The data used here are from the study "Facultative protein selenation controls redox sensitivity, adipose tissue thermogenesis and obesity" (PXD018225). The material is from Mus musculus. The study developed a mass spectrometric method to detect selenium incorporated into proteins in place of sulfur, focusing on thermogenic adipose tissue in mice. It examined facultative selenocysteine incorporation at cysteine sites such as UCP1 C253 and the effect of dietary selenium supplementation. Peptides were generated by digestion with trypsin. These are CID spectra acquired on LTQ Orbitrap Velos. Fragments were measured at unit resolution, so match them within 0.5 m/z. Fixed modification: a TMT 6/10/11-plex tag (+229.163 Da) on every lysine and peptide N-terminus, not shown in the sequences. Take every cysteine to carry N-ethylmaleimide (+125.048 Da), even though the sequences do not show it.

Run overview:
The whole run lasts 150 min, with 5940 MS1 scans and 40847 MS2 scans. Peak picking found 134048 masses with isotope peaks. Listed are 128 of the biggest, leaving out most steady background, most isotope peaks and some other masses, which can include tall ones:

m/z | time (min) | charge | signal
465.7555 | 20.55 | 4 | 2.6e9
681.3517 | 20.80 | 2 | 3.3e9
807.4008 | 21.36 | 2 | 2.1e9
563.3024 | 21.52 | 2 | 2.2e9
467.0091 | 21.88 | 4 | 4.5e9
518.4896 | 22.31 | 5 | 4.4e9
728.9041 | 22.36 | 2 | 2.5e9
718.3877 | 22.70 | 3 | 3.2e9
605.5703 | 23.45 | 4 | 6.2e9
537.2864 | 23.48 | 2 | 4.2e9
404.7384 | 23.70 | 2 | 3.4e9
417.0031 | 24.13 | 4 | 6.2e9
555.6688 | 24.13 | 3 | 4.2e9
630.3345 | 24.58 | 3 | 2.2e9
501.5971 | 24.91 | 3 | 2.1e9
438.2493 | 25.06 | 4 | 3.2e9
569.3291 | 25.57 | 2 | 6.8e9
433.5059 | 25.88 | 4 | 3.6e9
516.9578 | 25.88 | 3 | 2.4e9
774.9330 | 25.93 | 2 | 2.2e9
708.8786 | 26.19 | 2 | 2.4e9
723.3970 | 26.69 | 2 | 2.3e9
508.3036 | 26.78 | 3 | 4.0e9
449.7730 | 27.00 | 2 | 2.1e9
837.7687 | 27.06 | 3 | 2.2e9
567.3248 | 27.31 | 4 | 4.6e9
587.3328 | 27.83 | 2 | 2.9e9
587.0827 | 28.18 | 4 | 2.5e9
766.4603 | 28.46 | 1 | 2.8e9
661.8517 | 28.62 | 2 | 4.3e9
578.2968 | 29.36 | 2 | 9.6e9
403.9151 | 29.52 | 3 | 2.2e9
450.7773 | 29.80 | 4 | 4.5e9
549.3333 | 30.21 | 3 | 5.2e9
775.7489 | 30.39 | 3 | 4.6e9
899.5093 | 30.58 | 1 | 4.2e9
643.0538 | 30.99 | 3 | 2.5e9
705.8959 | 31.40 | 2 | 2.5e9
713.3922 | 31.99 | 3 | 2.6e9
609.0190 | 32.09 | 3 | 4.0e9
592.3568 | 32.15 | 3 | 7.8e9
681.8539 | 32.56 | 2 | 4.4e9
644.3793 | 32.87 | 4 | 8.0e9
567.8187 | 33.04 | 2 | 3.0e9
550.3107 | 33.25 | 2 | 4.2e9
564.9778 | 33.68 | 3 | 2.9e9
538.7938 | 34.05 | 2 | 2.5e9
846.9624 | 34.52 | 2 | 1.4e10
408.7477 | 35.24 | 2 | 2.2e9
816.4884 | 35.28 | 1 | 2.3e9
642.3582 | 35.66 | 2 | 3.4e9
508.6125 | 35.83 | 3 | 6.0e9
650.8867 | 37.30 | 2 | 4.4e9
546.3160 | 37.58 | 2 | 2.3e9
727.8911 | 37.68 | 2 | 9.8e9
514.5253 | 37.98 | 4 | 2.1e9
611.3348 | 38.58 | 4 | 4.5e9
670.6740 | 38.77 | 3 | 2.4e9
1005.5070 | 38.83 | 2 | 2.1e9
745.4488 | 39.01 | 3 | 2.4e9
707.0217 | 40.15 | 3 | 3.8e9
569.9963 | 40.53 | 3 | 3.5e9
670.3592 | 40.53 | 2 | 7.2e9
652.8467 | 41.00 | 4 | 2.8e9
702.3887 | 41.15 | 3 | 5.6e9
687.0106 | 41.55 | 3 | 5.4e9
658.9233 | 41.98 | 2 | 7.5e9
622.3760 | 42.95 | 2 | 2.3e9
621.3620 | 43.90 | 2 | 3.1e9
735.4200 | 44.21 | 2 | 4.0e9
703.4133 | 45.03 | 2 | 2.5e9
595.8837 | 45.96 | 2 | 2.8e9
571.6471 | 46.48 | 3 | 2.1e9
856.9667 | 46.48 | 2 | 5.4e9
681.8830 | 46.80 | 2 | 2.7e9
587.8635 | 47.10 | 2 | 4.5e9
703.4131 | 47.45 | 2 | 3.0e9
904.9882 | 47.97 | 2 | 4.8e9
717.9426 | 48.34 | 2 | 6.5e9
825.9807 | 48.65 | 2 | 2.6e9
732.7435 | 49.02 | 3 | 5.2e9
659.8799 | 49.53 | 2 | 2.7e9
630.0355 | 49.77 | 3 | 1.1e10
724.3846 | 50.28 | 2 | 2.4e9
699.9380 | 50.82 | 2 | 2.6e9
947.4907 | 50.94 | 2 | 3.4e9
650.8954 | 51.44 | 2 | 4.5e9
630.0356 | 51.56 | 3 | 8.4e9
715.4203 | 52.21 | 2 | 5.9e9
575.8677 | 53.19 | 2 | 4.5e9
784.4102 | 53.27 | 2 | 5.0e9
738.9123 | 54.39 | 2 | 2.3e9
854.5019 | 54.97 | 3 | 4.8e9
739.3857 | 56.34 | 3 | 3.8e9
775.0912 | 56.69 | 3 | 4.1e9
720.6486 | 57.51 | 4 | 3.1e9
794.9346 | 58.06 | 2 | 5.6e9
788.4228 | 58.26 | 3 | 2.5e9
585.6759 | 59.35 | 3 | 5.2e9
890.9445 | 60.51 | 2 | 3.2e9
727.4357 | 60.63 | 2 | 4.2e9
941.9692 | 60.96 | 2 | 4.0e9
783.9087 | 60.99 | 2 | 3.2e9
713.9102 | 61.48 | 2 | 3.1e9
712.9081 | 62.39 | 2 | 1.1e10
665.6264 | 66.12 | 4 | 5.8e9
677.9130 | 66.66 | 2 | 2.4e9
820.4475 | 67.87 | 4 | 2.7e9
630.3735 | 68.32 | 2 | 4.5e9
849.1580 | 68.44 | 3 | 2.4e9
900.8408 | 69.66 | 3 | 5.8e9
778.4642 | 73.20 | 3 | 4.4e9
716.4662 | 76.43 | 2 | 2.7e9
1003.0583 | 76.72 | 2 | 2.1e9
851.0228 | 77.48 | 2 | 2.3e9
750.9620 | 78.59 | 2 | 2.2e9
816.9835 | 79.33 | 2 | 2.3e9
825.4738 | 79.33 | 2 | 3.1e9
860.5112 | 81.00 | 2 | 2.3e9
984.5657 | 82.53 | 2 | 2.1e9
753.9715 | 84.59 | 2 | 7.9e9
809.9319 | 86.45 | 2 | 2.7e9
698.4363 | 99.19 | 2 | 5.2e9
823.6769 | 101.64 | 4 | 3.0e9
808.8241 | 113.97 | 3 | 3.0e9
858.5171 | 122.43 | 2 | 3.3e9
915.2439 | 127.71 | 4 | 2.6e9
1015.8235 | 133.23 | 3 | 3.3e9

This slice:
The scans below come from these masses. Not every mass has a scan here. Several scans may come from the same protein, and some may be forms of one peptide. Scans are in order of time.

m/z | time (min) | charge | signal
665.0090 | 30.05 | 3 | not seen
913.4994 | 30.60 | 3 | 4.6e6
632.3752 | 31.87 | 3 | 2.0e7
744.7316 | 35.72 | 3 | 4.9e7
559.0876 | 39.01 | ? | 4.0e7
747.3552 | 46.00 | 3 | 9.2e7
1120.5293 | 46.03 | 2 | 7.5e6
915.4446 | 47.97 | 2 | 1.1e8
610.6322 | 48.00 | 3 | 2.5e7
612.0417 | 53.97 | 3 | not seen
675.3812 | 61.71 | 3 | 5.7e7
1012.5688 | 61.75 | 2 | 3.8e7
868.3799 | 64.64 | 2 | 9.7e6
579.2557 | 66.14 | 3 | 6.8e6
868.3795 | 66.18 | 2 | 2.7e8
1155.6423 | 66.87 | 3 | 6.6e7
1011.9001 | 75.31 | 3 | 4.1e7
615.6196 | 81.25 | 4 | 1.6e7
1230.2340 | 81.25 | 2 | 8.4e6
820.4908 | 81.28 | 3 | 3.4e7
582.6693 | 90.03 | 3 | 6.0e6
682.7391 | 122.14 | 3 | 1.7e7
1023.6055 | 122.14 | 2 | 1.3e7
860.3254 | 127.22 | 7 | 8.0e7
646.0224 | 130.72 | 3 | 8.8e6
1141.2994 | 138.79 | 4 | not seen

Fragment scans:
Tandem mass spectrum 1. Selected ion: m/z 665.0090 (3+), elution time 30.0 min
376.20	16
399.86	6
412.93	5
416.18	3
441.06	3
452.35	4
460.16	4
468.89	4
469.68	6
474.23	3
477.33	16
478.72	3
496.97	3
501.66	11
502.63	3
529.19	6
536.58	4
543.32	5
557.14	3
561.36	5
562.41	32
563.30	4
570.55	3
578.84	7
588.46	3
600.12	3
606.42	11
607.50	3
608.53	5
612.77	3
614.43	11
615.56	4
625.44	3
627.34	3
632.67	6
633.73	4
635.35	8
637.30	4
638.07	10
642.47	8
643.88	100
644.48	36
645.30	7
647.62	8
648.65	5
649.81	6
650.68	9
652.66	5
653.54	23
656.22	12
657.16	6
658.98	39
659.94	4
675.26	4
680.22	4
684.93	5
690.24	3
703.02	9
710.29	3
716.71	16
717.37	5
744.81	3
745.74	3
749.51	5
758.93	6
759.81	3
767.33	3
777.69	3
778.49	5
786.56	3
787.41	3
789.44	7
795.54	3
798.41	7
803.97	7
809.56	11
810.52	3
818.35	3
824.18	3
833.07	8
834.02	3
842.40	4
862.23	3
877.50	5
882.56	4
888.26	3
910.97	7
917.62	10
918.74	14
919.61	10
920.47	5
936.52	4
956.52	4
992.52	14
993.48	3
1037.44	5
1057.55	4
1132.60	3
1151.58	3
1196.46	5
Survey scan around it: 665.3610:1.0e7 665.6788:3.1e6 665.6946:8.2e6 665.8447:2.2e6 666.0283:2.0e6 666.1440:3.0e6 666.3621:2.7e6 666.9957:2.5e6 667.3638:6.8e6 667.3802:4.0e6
Interpretation: VMSQNFTNCHTK
Match confidence: very high
Next best: none in contention
From: Ras GTPase-activating protein-binding protein 1 (G3bp1, P97855)
Ions assigned: 376.20 = y1, 477.33 = y2, 614.43 = y3, 615.56 = y3 isotope, 658.98 = precursor-H2O(3+), 789.44 = b5, 809.56 = b11(2+), 842.40 = y4, 936.52 = b6, 956.52 = y5, 1037.44 = b7, 1057.55 = y6, 1151.58 = b8

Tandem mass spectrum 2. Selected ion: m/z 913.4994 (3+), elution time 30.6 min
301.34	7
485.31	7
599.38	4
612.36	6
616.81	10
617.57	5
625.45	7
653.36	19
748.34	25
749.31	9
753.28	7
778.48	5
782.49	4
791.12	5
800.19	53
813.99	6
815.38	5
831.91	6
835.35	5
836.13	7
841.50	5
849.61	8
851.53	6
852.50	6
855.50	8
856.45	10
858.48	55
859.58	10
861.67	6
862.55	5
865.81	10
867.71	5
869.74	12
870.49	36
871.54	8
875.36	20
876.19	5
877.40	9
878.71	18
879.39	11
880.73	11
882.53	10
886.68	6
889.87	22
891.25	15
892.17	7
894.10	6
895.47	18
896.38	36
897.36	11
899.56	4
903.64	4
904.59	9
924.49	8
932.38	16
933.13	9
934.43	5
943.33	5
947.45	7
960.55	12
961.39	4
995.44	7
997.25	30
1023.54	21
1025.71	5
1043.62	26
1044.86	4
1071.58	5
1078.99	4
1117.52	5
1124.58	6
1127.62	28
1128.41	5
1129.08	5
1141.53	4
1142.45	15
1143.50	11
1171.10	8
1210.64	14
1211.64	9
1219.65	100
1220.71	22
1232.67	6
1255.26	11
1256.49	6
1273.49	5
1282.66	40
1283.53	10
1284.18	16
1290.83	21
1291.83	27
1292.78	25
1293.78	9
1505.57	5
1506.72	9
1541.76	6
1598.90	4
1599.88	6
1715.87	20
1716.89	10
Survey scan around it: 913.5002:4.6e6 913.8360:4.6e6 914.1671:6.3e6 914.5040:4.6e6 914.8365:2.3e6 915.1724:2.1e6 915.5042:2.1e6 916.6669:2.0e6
Interpretation: APSPAPSSVPLGSEKPSSVSQDR
Match confidence: very high
Next best: none in contention
From: Ankyrin repeat domain-containing protein 17 (Ankrd17, Q99NH0)
Ions assigned: 485.31 = b3, 616.81 = y9(2+), 653.36 = b5, 753.28 = y12(2+), 778.48 = y7, 849.61 = y14-H2O(2+), 858.48 = y14(2+), 875.36 = y8, 876.19 = y8 isotope, 896.38 = a8, 924.49 = b8, 932.38 = b15(2+), 1023.54 = b9, 1043.62 = y18(2+), 1078.99 = y19(2+), 1117.52 = b19(2+), 1127.62 = y20(2+), 1171.10 = y21(2+), 1210.64 = y22-H2O(2+), 1219.65 = y22(2+), 1232.67 = y9, 1282.66 = b22(2+), 1290.83 = b12, 1506.72 = b14, 1715.87 = y14, 1716.89 = y14 isotope

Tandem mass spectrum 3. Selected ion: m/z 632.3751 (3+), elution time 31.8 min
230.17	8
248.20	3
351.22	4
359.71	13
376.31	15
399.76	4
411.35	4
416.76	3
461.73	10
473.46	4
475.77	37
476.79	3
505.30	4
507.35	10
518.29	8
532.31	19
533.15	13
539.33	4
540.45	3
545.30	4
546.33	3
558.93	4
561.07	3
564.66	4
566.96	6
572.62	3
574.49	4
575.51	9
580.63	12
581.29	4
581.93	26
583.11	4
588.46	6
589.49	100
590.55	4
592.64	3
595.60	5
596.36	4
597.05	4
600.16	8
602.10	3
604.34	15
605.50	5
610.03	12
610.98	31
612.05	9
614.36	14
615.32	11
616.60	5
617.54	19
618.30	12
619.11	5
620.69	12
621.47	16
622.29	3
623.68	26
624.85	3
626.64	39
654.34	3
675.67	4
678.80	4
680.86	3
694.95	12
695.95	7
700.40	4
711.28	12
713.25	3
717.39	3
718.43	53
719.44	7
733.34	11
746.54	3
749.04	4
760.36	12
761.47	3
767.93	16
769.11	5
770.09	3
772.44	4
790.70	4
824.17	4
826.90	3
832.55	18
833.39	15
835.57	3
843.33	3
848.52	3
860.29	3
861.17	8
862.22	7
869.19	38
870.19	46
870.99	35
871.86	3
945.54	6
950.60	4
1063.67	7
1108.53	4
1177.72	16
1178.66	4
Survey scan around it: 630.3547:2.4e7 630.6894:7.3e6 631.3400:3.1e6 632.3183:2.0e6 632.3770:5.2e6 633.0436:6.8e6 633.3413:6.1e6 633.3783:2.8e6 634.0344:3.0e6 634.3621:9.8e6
Interpretation: KFSEINPNMK
Match confidence: very high
Next best: none in contention
From: Adhesion G protein-coupled receptor E5 (Adgre5, Q9Z0M6)
Ions assigned: 359.71 = y4(2+), 376.31 = y1, 416.76 = y5(2+), 473.46 = y6(2+), 475.77 = b4(2+), 507.35 = y2, 532.31 = b5(2+), 581.29 = y8(2+), 589.49 = b6(2+), 604.34 = y3-NH3, 605.50 = y3-NH3 isotope, 621.47 = y3, 622.29 = y3 isotope, 626.64 = precursor-H2O(3+), 694.95 = b8(2+), 700.40 = y4-H2O, 718.43 = y4, 719.44 = y4 isotope, 760.36 = b9(2+), 832.55 = y5, 945.54 = y6, 950.60 = b4, 1063.67 = b5, 1177.72 = b6, 1178.66 = b6 isotope

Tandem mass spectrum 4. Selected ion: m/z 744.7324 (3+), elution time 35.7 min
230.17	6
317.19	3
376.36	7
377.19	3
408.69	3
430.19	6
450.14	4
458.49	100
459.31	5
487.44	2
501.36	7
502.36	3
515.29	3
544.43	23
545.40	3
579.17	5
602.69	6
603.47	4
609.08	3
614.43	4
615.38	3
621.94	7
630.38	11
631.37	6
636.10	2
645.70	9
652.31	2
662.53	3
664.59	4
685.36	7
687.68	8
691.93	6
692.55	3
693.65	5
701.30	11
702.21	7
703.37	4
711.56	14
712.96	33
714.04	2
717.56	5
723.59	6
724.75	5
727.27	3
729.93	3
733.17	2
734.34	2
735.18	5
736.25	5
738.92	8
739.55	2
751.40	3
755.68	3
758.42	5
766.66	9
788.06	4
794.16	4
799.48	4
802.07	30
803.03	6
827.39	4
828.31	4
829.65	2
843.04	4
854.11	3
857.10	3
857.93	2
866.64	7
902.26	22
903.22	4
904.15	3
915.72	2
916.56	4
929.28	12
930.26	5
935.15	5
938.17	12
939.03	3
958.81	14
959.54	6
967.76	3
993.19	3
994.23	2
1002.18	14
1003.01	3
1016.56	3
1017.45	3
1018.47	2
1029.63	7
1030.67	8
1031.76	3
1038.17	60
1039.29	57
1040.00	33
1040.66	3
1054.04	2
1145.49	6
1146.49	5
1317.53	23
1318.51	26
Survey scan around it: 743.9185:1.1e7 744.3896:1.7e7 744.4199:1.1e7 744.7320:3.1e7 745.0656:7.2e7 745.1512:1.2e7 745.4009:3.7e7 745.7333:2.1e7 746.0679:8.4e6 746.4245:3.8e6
Interpretation: SLAEACSEGDVNAVRK
Match confidence: very high
Next best: none in contention
From: Ankyrin repeat domain-containing protein 17 (Ankrd17, Q99NH0)
Ions assigned: 317.19 = b1, 376.36 = y1, 430.19 = b2, 458.49 = y6(2+), 501.36 = b3, 502.36 = b3 isotope, 544.43 = y8(2+), 630.38 = b4, 701.30 = b5, 738.92 = precursor-H2O(3+), 766.66 = y11(2+), 802.07 = y12(2+), 902.26 = y14(2+), 915.72 = y6, 929.28 = b15(2+) or b6, 958.81 = y15(2+), 1016.56 = b7, 1030.67 = y7, 1031.76 = y7 isotope, 1145.49 = b8, 1317.53 = b10

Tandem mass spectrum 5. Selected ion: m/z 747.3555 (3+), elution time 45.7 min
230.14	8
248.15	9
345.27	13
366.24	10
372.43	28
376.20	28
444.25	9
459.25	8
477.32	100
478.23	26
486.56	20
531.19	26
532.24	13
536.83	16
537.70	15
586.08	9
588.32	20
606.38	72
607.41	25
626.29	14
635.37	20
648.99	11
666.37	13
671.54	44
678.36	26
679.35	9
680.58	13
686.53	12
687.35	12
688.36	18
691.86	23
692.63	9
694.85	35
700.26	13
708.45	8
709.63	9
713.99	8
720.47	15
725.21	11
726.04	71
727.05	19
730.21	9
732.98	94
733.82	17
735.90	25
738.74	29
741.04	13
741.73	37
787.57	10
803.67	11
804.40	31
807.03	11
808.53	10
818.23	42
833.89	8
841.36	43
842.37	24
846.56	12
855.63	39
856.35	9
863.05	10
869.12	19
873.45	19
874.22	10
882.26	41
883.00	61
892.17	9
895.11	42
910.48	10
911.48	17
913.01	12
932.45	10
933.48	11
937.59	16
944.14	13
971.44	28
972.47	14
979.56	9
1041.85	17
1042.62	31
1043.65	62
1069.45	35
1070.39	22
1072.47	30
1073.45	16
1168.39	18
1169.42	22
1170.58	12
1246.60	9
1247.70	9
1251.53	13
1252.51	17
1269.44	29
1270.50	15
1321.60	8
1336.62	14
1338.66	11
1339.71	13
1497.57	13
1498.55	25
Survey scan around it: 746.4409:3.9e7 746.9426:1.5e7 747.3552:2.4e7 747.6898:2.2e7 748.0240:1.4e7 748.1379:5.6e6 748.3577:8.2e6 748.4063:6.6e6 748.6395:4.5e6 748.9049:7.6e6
Interpretation: GEDFYCVTCHETK
Match confidence: very high
Next best: none in contention
From: Four and a half LIM domains protein 1 (Fhl1, P97447)
Ions assigned: 376.20 = y1, 459.25 = y2-H2O, 477.32 = y2, 478.23 = y2 isotope, 531.19 = b3, 536.83 = y6(2+), 588.32 = y3-H2O, 606.38 = y3, 607.41 = y3 isotope, 626.29 = b8-H2O(2+), 635.37 = b8(2+), 678.36 = b4, 679.35 = b4 isotope, 700.26 = y8(2+), 818.23 = b10(2+), 841.36 = b5, 842.37 = b5 isotope, 855.63 = y10(2+), 873.45 = b11-H2O(2+), 882.26 = b11(2+), 913.01 = y11(2+), 971.44 = y5, 972.47 = y5 isotope, 1069.45 = b6, 1070.39 = b6 isotope, 1072.47 = y6, 1073.45 = y6 isotope, 1168.39 = b7, 1251.53 = b8-H2O, 1269.44 = b8, 1270.50 = b8 isotope, 1497.57 = b9

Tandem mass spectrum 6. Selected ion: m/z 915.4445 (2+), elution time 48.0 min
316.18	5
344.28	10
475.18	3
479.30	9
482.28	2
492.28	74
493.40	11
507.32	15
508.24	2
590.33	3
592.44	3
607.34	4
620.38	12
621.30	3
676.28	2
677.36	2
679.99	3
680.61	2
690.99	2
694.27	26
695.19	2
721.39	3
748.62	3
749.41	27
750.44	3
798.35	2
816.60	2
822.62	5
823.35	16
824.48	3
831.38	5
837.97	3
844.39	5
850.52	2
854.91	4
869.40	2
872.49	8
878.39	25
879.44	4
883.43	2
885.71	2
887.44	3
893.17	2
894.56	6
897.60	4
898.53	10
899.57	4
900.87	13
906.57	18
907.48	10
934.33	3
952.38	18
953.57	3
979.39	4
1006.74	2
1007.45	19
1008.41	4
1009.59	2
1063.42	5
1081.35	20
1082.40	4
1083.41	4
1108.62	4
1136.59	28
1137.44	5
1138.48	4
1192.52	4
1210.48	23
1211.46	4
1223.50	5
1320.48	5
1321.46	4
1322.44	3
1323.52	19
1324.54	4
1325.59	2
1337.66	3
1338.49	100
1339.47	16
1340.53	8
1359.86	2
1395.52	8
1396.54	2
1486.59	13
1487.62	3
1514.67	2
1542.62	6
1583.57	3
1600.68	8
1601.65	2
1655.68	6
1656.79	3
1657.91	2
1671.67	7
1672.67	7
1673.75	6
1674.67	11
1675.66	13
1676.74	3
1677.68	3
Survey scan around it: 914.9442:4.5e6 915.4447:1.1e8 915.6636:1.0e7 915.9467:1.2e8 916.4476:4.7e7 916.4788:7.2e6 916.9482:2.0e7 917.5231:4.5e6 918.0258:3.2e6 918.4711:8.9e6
Interpretation: NYLEEEESDGFLR
Match confidence: very high
Next best: none in contention
From: Transmembrane protein 59 (Tmem59, Q9QY73)
Ions assigned: 316.18 = a1, 344.28 = b1, 475.18 = y4-NH3, 479.30 = a2, 492.28 = y4, 493.40 = y4 isotope, 507.32 = b2, 508.24 = b2 isotope, 590.33 = y5-NH3, 592.44 = a3, 607.34 = y5, 620.38 = b3, 621.30 = b3 isotope, 676.28 = y6-H2O, 694.27 = y6, 695.19 = y6 isotope, 721.39 = a4, 749.41 = b4, 750.44 = b4 isotope, 823.35 = y7, 824.48 = y7 isotope, 878.39 = b5, 879.44 = b5 isotope, 906.57 = precursor-H2O(2+), 934.33 = y8-H2O, 952.38 = y8, 953.57 = y8 isotope, 1007.45 = b6, 1008.41 = b6 isotope, 1063.42 = y9-H2O, 1081.35 = y9, 1082.40 = y9 isotope, 1136.59 = b7, 1137.44 = b7 isotope, 1192.52 = y10-H2O, 1210.48 = y10, 1211.46 = y10 isotope, 1223.50 = b8, 1320.48 = b9-H2O, 1323.52 = y11, 1324.54 = y11 isotope, 1338.49 = b9, 1339.47 = b9 isotope, 1395.52 = b10, 1396.54 = b10 isotope, 1486.59 = y12, 1487.62 = y12 isotope, 1542.62 = b11, 1655.68 = b12, 1656.79 = b12 isotope

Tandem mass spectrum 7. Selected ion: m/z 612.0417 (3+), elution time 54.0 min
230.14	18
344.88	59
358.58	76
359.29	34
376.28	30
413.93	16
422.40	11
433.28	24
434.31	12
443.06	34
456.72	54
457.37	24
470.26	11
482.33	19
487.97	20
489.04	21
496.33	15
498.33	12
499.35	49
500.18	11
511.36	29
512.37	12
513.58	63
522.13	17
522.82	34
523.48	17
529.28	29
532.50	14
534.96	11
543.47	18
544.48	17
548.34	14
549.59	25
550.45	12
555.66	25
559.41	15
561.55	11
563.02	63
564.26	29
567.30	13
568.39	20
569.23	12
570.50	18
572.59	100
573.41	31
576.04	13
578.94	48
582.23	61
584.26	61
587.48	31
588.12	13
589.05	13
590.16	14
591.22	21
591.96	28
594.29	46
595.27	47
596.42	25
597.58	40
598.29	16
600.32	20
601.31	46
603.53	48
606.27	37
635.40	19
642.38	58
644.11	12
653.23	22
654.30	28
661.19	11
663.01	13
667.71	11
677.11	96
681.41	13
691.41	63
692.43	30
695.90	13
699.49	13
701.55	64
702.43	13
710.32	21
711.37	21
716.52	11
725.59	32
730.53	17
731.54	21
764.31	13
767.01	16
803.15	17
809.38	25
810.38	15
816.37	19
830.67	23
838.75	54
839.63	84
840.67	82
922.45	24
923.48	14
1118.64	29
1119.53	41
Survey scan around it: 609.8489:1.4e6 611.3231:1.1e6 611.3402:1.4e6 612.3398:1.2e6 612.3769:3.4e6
Interpretation: KEPVLVCPPLR
Match confidence: very high
Next best: none in contention
From: Large ribosomal subunit protein mL50 (Mrpl50, Q8VDT9)
Ions assigned: 456.72 = b4(2+), 482.33 = y4, 511.36 = y8(2+), 513.58 = b5(2+), 559.41 = a1, 563.02 = b6(2+), 587.48 = b1, 606.27 = precursor-H2O(3+), 677.11 = b7(2+), 699.49 = b2-NH3, 710.32 = y5, 716.52 = b2, 725.59 = b8(2+), 809.38 = y6, 810.38 = y6 isotope, 830.67 = b10(2+), 922.45 = y7, 923.48 = y7 isotope, 1118.64 = y9

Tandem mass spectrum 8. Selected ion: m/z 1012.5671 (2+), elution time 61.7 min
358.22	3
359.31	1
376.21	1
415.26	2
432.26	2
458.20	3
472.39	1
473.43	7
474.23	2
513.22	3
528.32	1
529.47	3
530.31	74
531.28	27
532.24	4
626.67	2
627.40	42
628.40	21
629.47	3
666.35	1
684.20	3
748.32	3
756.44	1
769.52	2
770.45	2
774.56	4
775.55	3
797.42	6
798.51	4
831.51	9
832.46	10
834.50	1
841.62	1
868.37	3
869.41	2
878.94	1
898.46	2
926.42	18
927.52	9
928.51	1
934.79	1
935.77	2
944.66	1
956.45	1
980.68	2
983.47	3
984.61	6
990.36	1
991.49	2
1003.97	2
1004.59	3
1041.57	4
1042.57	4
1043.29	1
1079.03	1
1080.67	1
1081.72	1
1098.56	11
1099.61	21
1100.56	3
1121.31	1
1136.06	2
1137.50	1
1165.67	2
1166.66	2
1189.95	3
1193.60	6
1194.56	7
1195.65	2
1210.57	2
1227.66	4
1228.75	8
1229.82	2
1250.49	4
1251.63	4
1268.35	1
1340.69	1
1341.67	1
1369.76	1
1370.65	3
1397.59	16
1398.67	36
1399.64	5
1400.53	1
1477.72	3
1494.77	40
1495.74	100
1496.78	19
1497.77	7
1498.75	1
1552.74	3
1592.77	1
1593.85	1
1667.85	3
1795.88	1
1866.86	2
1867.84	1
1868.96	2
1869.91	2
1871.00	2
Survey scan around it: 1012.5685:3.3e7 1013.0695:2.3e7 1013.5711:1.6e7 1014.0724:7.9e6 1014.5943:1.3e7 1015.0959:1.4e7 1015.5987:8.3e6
Interpretation: QGDPGIEGPIGFPGPK
Match confidence: very high
Next best: none in contention
From: Collagen alpha-2(VI) chain (Col6a2, Q02788)
Ions assigned: 376.21 = y1, 415.26 = b2, 473.43 = y2, 474.23 = y2 isotope, 513.22 = b3-NH3, 530.31 = y3, 531.28 = y3 isotope, 627.40 = y4, 628.40 = y4 isotope, 684.20 = b5, 774.56 = y5, 797.42 = b6, 798.51 = b6 isotope, 831.51 = y6, 926.42 = b7, 983.47 = b8, 1041.57 = y8, 1042.57 = y8 isotope, 1098.56 = y9, 1193.60 = b10, 1210.57 = y10-NH3, 1227.66 = y10, 1250.49 = b11, 1397.59 = b12, 1494.77 = y13

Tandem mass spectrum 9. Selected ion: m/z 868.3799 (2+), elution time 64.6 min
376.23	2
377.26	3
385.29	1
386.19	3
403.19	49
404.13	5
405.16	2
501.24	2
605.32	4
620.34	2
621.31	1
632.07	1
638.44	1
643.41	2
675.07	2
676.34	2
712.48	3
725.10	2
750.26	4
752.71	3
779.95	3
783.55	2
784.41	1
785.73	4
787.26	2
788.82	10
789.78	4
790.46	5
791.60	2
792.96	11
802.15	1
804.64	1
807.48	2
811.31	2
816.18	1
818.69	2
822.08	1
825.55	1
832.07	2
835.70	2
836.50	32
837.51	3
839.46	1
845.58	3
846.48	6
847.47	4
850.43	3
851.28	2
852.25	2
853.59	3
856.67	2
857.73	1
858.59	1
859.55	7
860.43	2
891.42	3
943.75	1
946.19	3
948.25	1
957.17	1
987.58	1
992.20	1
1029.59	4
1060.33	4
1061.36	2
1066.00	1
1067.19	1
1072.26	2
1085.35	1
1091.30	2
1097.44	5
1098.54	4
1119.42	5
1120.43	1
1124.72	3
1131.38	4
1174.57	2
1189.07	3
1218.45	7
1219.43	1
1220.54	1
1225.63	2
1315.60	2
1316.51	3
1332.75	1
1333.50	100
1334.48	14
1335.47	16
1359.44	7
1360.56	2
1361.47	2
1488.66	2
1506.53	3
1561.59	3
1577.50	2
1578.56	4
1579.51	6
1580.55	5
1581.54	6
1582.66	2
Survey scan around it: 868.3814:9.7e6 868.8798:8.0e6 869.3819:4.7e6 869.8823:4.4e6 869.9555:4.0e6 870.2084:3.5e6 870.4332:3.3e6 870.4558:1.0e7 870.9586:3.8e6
Interpretation: FCANTCVDCR
Match confidence: very high
Next best: none in contention
From: Four and a half LIM domains protein 1 (Fhl1, P97447)
Ions assigned: 377.26 = b1, 386.19 = y2-NH3, 403.19 = y2, 404.13 = y2 isotope, 605.32 = b2, 676.34 = b3, 790.46 = b4, 791.60 = b4 isotope, 891.42 = b5, 1060.33 = y7, 1061.36 = y7 isotope, 1119.42 = b6, 1120.43 = b6 isotope, 1131.38 = y8, 1218.45 = b7, 1219.43 = b7 isotope, 1316.51 = b8-NH3, 1333.50 = b8, 1334.48 = b8 isotope, 1359.44 = y9, 1360.56 = y9 isotope, 1561.59 = b9

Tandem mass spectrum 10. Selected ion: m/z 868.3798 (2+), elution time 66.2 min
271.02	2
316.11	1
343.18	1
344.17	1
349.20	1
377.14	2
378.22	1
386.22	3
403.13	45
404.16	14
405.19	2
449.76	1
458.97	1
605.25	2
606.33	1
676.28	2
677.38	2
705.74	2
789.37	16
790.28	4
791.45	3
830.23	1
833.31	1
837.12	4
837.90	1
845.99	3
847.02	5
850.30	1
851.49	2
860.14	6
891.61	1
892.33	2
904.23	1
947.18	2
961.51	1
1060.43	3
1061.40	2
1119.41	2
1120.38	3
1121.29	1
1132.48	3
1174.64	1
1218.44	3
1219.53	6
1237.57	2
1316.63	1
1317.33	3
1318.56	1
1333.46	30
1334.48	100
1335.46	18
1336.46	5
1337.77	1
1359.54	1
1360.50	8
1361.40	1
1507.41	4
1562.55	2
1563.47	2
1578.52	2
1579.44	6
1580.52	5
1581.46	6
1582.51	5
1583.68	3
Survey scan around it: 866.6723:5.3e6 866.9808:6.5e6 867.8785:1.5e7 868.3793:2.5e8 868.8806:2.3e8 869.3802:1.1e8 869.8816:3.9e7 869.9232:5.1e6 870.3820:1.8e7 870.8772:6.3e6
The same precursor as scan 9, but 2 min later. Shared peaks include that scan's b1, b2, b3, b6, b7, b8, y2 and y7.
Interpretation: FCANTCVDCR
Match confidence: very high
Next best: none in contention
From: Four and a half LIM domains protein 1 (Fhl1, P97447)
Ions assigned: 377.14 = b1, 403.13 = y2, 404.16 = y2 isotope, 605.25 = b2, 606.33 = b2 isotope, 676.28 = b3, 1060.43 = y7, 1119.41 = b6, 1218.44 = b7, 1333.46 = b8

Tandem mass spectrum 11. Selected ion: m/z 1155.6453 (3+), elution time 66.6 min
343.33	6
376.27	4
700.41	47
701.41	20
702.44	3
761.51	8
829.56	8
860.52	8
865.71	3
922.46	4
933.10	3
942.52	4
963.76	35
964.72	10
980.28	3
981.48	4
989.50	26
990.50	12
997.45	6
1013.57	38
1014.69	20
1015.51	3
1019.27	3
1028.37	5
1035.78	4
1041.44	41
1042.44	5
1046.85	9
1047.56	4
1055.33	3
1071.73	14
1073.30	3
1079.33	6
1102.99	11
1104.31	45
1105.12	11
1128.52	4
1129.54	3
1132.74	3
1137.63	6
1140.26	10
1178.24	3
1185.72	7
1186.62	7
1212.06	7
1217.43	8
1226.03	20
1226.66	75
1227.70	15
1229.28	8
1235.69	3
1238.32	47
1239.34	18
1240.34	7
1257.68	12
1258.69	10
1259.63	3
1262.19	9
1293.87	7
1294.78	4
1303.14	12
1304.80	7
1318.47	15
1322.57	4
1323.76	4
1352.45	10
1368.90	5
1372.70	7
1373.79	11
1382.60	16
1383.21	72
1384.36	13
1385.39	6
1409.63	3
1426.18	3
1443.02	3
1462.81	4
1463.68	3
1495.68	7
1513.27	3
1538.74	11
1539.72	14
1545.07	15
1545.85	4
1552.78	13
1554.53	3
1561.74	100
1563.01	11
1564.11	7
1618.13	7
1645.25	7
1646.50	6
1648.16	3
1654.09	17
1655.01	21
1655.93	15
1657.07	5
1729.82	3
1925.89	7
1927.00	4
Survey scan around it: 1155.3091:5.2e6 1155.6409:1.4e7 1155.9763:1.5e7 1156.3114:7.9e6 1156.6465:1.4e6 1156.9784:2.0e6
Interpretation: LPSSFVEPVHSEPVKDEDALEPQVK picked at isotope +1
Match confidence: very high
Next best: none in contention
From: A-kinase anchor protein 1, mitochondrial (Akap1, O08715)
Ions assigned: 343.33 = b1, 376.27 = y1, 700.41 = y4, 701.41 = y4 isotope, 761.51 = b5, 829.56 = y5, 860.52 = b6, 942.52 = y6, 963.76 = y13(2+), 989.50 = b7, 990.50 = b7 isotope, 1013.57 = y7, 1014.69 = y7 isotope, 1041.44 = y24(3+), 1046.85 = b15(2+), 1071.73 = y15(2+), 1104.31 = b16(2+), 1128.52 = y8, 1129.54 = y8 isotope, 1140.26 = y16(2+), 1185.72 = b9, 1226.03 = b18(2+), 1229.28 = y18-H2O(2+), 1238.32 = y18(2+), 1257.68 = y9, 1258.69 = y9 isotope, 1303.14 = y19(2+), 1318.47 = b20(2+), 1322.57 = b10, 1323.76 = b10 isotope, 1352.45 = y20(2+), 1372.70 = y10, 1373.79 = b21-H2O(2+), 1383.21 = b21(2+), 1409.63 = b11, 1538.74 = b12, 1545.07 = b24(2+), 1552.78 = y24-NH3(2+) or y24-H2O(2+), 1561.74 = y24(2+), 1729.82 = y11

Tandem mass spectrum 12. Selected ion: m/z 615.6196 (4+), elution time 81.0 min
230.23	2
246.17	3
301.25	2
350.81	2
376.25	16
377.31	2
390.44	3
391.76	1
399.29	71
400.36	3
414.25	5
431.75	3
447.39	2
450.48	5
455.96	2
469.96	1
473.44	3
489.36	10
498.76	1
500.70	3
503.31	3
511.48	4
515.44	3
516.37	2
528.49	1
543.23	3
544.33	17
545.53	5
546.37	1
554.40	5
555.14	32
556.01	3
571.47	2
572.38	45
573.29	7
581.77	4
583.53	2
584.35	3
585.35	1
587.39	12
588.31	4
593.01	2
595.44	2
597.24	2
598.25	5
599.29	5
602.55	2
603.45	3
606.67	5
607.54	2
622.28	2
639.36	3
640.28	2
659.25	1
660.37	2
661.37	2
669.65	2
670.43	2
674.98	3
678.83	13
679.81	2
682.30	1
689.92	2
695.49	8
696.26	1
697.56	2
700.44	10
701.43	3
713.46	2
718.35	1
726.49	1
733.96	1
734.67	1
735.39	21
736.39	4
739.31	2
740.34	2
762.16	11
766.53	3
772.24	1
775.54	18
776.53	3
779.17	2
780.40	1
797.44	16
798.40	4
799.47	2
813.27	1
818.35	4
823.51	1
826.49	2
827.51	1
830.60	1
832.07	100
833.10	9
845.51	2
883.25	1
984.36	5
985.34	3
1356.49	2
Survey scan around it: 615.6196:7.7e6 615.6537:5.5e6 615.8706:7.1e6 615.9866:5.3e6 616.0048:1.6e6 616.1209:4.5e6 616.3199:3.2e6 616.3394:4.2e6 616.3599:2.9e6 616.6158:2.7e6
Interpretation: SKFDELVASNLPPNLK
Match confidence: very high
Next best: none in contention
From: Large ribosomal subunit protein mL50 (Mrpl50, Q8VDT9)
Ions assigned: 376.25 = y1, 377.31 = y1 isotope, 399.29 = y5(2+), 455.96 = y6(2+), 489.36 = y2, 603.45 = y3, 639.36 = b7(2+), 674.98 = b8(2+), 700.44 = y4, 701.43 = y4 isotope, 762.16 = y12(2+), 775.54 = b10(2+), 797.44 = y5, 798.40 = y5 isotope, 832.07 = b11(2+)

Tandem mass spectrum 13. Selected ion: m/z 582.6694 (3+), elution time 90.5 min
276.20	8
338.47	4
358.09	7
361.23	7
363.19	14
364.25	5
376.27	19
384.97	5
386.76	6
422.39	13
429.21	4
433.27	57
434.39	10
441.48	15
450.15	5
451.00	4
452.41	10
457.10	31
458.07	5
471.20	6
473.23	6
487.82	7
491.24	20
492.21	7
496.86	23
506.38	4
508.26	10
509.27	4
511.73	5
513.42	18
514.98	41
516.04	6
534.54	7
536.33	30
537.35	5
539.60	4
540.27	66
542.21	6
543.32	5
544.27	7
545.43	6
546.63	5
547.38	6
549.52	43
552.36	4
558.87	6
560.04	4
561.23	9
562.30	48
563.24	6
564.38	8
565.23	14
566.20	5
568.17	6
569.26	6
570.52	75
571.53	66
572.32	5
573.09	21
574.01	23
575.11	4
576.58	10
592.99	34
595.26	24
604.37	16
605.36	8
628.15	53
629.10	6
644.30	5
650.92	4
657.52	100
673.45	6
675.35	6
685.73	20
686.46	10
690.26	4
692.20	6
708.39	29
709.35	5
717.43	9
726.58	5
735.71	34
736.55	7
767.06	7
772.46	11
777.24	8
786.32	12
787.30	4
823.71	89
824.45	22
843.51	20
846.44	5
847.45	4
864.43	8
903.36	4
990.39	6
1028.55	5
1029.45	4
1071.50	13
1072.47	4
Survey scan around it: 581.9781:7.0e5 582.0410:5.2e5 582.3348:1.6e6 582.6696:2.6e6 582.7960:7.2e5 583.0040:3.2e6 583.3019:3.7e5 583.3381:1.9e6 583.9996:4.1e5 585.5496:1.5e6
Interpretation: TLASAVACLEGK
Match confidence: very high
Next best: none in contention
From: BRCA1-associated protein (Brap, Q99MP8)
Ions assigned: 376.27 = y1, 386.76 = b6(2+), 422.39 = b7(2+), 433.27 = y2, 434.39 = y2 isotope, 452.41 = y5(2+), 487.82 = y6(2+), 536.33 = b8(2+), 544.27 = y3-H2O, 562.30 = y3, 563.24 = y3 isotope, 573.09 = y8(2+), 592.99 = b9(2+), 657.52 = b10(2+), 673.45 = b5, 675.35 = y4, 685.73 = b11(2+), 708.39 = y11(2+), 772.46 = b6, 843.51 = b7, 903.36 = y5, 1071.50 = b8, 1072.47 = b8 isotope

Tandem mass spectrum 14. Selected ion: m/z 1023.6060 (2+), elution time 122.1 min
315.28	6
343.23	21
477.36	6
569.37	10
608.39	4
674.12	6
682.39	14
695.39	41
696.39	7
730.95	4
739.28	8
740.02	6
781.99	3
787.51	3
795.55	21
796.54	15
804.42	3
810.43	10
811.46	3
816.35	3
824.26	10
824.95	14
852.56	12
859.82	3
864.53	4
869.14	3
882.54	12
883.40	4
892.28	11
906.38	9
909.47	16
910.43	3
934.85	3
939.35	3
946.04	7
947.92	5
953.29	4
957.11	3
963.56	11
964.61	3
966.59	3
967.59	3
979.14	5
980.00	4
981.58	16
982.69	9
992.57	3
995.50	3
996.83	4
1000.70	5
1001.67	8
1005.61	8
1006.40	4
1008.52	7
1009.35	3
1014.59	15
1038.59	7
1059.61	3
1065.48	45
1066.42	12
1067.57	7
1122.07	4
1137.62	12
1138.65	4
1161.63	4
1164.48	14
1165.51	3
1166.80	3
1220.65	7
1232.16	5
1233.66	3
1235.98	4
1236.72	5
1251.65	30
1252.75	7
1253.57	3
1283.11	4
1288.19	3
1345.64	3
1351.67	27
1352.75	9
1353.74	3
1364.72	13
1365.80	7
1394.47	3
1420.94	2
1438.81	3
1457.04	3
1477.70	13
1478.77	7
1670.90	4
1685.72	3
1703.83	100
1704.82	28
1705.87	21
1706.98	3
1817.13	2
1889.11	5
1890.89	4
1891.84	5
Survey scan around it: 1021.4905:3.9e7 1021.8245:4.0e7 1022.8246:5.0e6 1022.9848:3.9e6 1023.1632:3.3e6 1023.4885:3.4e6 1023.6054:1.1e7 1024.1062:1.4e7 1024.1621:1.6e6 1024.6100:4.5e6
Interpretation: IPELLSVGVVDSMTK
Match confidence: very high
Next best: none in contention
From: Leukocyte elastase inhibitor A (Serpinb1a, Q9D154)
Ions assigned: 315.28 = a1, 343.23 = b1, 477.36 = y2, 569.37 = b3, 608.39 = y3, 682.39 = b4, 695.39 = y4, 696.39 = y4 isotope, 795.55 = b5, 810.43 = y5, 811.46 = y5 isotope, 852.56 = y14(2+), 864.53 = b6-H2O, 882.54 = b6, 883.40 = b6 isotope, 909.47 = y6, 910.43 = y6 isotope, 963.56 = b7-H2O, 964.61 = b7-H2O isotope, 981.58 = b7, 982.69 = b7 isotope, 1008.52 = y7, 1009.35 = y7 isotope, 1014.59 = precursor-H2O(2+), 1038.59 = b8, 1065.48 = y8, 1066.42 = y8 isotope, 1137.62 = b9, 1138.65 = b9 isotope, 1164.48 = y9, 1165.51 = y9 isotope, 1233.66 = y10-H2O, 1236.72 = b10, 1251.65 = y10, 1252.75 = y10 isotope, 1351.67 = b11, 1352.75 = b11 isotope, 1364.72 = y11, 1365.80 = y11 isotope, 1438.81 = b12, 1477.70 = y12, 1478.77 = y12 isotope, 1670.90 = b14, 1703.83 = y14, 1704.82 = y14 isotope

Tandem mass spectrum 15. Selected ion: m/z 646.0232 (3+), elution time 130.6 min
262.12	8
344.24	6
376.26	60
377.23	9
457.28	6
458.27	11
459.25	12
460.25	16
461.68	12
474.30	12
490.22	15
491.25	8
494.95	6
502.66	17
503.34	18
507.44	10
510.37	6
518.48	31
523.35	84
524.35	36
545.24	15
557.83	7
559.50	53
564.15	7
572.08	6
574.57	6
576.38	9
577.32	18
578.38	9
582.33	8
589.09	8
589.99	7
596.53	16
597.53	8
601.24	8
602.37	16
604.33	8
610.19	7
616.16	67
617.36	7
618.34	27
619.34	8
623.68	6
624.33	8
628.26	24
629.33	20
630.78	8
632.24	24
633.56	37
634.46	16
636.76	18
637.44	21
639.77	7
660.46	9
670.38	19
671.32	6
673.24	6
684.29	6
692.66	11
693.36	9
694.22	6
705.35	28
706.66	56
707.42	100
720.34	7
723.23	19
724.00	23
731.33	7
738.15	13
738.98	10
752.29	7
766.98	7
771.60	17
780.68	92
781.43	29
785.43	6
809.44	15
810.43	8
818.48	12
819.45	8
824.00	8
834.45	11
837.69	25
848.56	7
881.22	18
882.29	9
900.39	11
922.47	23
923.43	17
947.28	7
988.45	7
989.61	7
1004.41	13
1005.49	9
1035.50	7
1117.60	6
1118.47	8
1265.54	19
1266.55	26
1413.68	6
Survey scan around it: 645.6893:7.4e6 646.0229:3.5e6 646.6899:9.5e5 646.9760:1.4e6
Interpretation: GSLDTMLGLLQSDLSR picked at isotope +1
Match confidence: high
Next best: none in contention
Ions assigned: 262.12 = y2, 457.28 = y8-H2O(2+), 459.25 = a3, 490.22 = y4, 494.95 = y9(2+), 502.66 = b8(2+), 559.50 = b9(2+), 577.32 = y5, 578.38 = y5 isotope, 602.37 = b4, 616.16 = b10(2+), 639.77 = precursor-H2O(3+), 705.35 = y6, 818.48 = y7, 819.45 = y7 isotope, 834.45 = b6, 837.69 = b14(2+), 881.22 = b15(2+), 988.45 = y9, 1004.41 = b8, 1005.49 = b8 isotope, 1117.60 = b9

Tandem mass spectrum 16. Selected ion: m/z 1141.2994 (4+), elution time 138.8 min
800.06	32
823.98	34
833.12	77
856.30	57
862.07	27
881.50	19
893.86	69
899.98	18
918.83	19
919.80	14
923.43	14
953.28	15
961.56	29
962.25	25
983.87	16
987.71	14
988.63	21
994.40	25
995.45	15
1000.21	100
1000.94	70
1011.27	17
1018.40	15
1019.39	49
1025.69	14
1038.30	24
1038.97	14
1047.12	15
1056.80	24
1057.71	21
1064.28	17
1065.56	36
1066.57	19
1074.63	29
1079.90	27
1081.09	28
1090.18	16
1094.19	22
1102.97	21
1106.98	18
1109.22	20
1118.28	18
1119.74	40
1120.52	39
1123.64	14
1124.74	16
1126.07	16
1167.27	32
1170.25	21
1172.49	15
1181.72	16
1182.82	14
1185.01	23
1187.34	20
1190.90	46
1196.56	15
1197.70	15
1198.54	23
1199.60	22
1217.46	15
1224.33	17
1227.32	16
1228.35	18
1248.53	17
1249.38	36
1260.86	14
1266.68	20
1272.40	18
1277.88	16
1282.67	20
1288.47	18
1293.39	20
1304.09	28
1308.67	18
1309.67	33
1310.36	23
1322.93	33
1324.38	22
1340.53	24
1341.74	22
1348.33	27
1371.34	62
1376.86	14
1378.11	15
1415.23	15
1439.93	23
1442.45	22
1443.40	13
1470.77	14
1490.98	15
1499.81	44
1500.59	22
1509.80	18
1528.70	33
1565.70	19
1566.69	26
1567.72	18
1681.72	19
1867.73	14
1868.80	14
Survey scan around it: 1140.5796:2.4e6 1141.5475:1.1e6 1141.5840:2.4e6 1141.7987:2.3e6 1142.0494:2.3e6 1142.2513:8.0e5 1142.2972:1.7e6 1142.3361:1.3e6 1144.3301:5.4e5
Interpretation: no confident match

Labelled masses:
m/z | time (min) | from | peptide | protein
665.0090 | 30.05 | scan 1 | VMSQNFTNCHTK | G3bp1
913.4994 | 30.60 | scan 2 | APSPAPSSVPLGSEKPSSVSQDR | Ankrd17
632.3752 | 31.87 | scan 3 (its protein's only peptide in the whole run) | KFSEINPNMK | Adgre5 (rests on one peptide)
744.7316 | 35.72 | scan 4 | SLAEACSEGDVNAVRK | Ankrd17
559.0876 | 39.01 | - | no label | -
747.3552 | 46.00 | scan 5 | GEDFYCVTCHETK | Fhl1
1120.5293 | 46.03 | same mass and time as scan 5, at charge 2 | GEDFYCVTCHETK | Fhl1
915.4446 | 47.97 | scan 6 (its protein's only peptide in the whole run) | NYLEEEESDGFLR | Tmem59 (rests on one peptide)
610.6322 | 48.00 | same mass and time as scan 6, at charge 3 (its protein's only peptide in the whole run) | NYLEEEESDGFLR | Tmem59 (rests on one peptide)
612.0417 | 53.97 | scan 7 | KEPVLVCPPLR | Mrpl50
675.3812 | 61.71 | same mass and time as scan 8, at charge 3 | QGDPGIEGPIGFPGPK | Col6a2
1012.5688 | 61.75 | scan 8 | QGDPGIEGPIGFPGPK | Col6a2
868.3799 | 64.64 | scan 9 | FCANTCVDCR | Fhl1
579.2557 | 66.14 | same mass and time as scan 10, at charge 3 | FCANTCVDCR | Fhl1
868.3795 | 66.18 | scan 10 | FCANTCVDCR | Fhl1
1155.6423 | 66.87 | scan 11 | LPSSFVEPVHSEPVKDEDALEPQVK picked at isotope +1 | Akap1
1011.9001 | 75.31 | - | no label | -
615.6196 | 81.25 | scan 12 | SKFDELVASNLPPNLK | Mrpl50
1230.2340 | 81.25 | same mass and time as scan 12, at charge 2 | SKFDELVASNLPPNLK | Mrpl50
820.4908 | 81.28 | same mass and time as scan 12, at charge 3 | SKFDELVASNLPPNLK | Mrpl50
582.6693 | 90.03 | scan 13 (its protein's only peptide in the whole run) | TLASAVACLEGK | Brap (rests on one peptide)
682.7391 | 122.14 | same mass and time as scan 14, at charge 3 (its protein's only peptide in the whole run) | IPELLSVGVVDSMTK | Serpinb1a (rests on one peptide)
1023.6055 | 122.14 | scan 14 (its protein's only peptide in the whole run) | IPELLSVGVVDSMTK | Serpinb1a (rests on one peptide)
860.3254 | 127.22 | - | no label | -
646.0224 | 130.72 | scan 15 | GSLDTMLGLLQSDLSR picked at isotope +1 | -
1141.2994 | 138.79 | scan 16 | no label | -

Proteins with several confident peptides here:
- Scans 2 and 4: 2 peptides of Ankyrin repeat domain-containing protein 17 (Ankrd17, Q99NH0). These scans cover residues 233-248 and 2399-2421 of its 2603 residues.
- Scans 5, 9 and 10: 2 peptides of Four and a half LIM domains protein 1 (Fhl1, P97447). These scans cover residues 35-44 and 145-157 of its 280 residues.
- Scans 7 and 12: 2 peptides of Large ribosomal subunit protein mL50 (Mrpl50, Q8VDT9). These scans cover residues 47-57 and 139-154 of its 159 residues.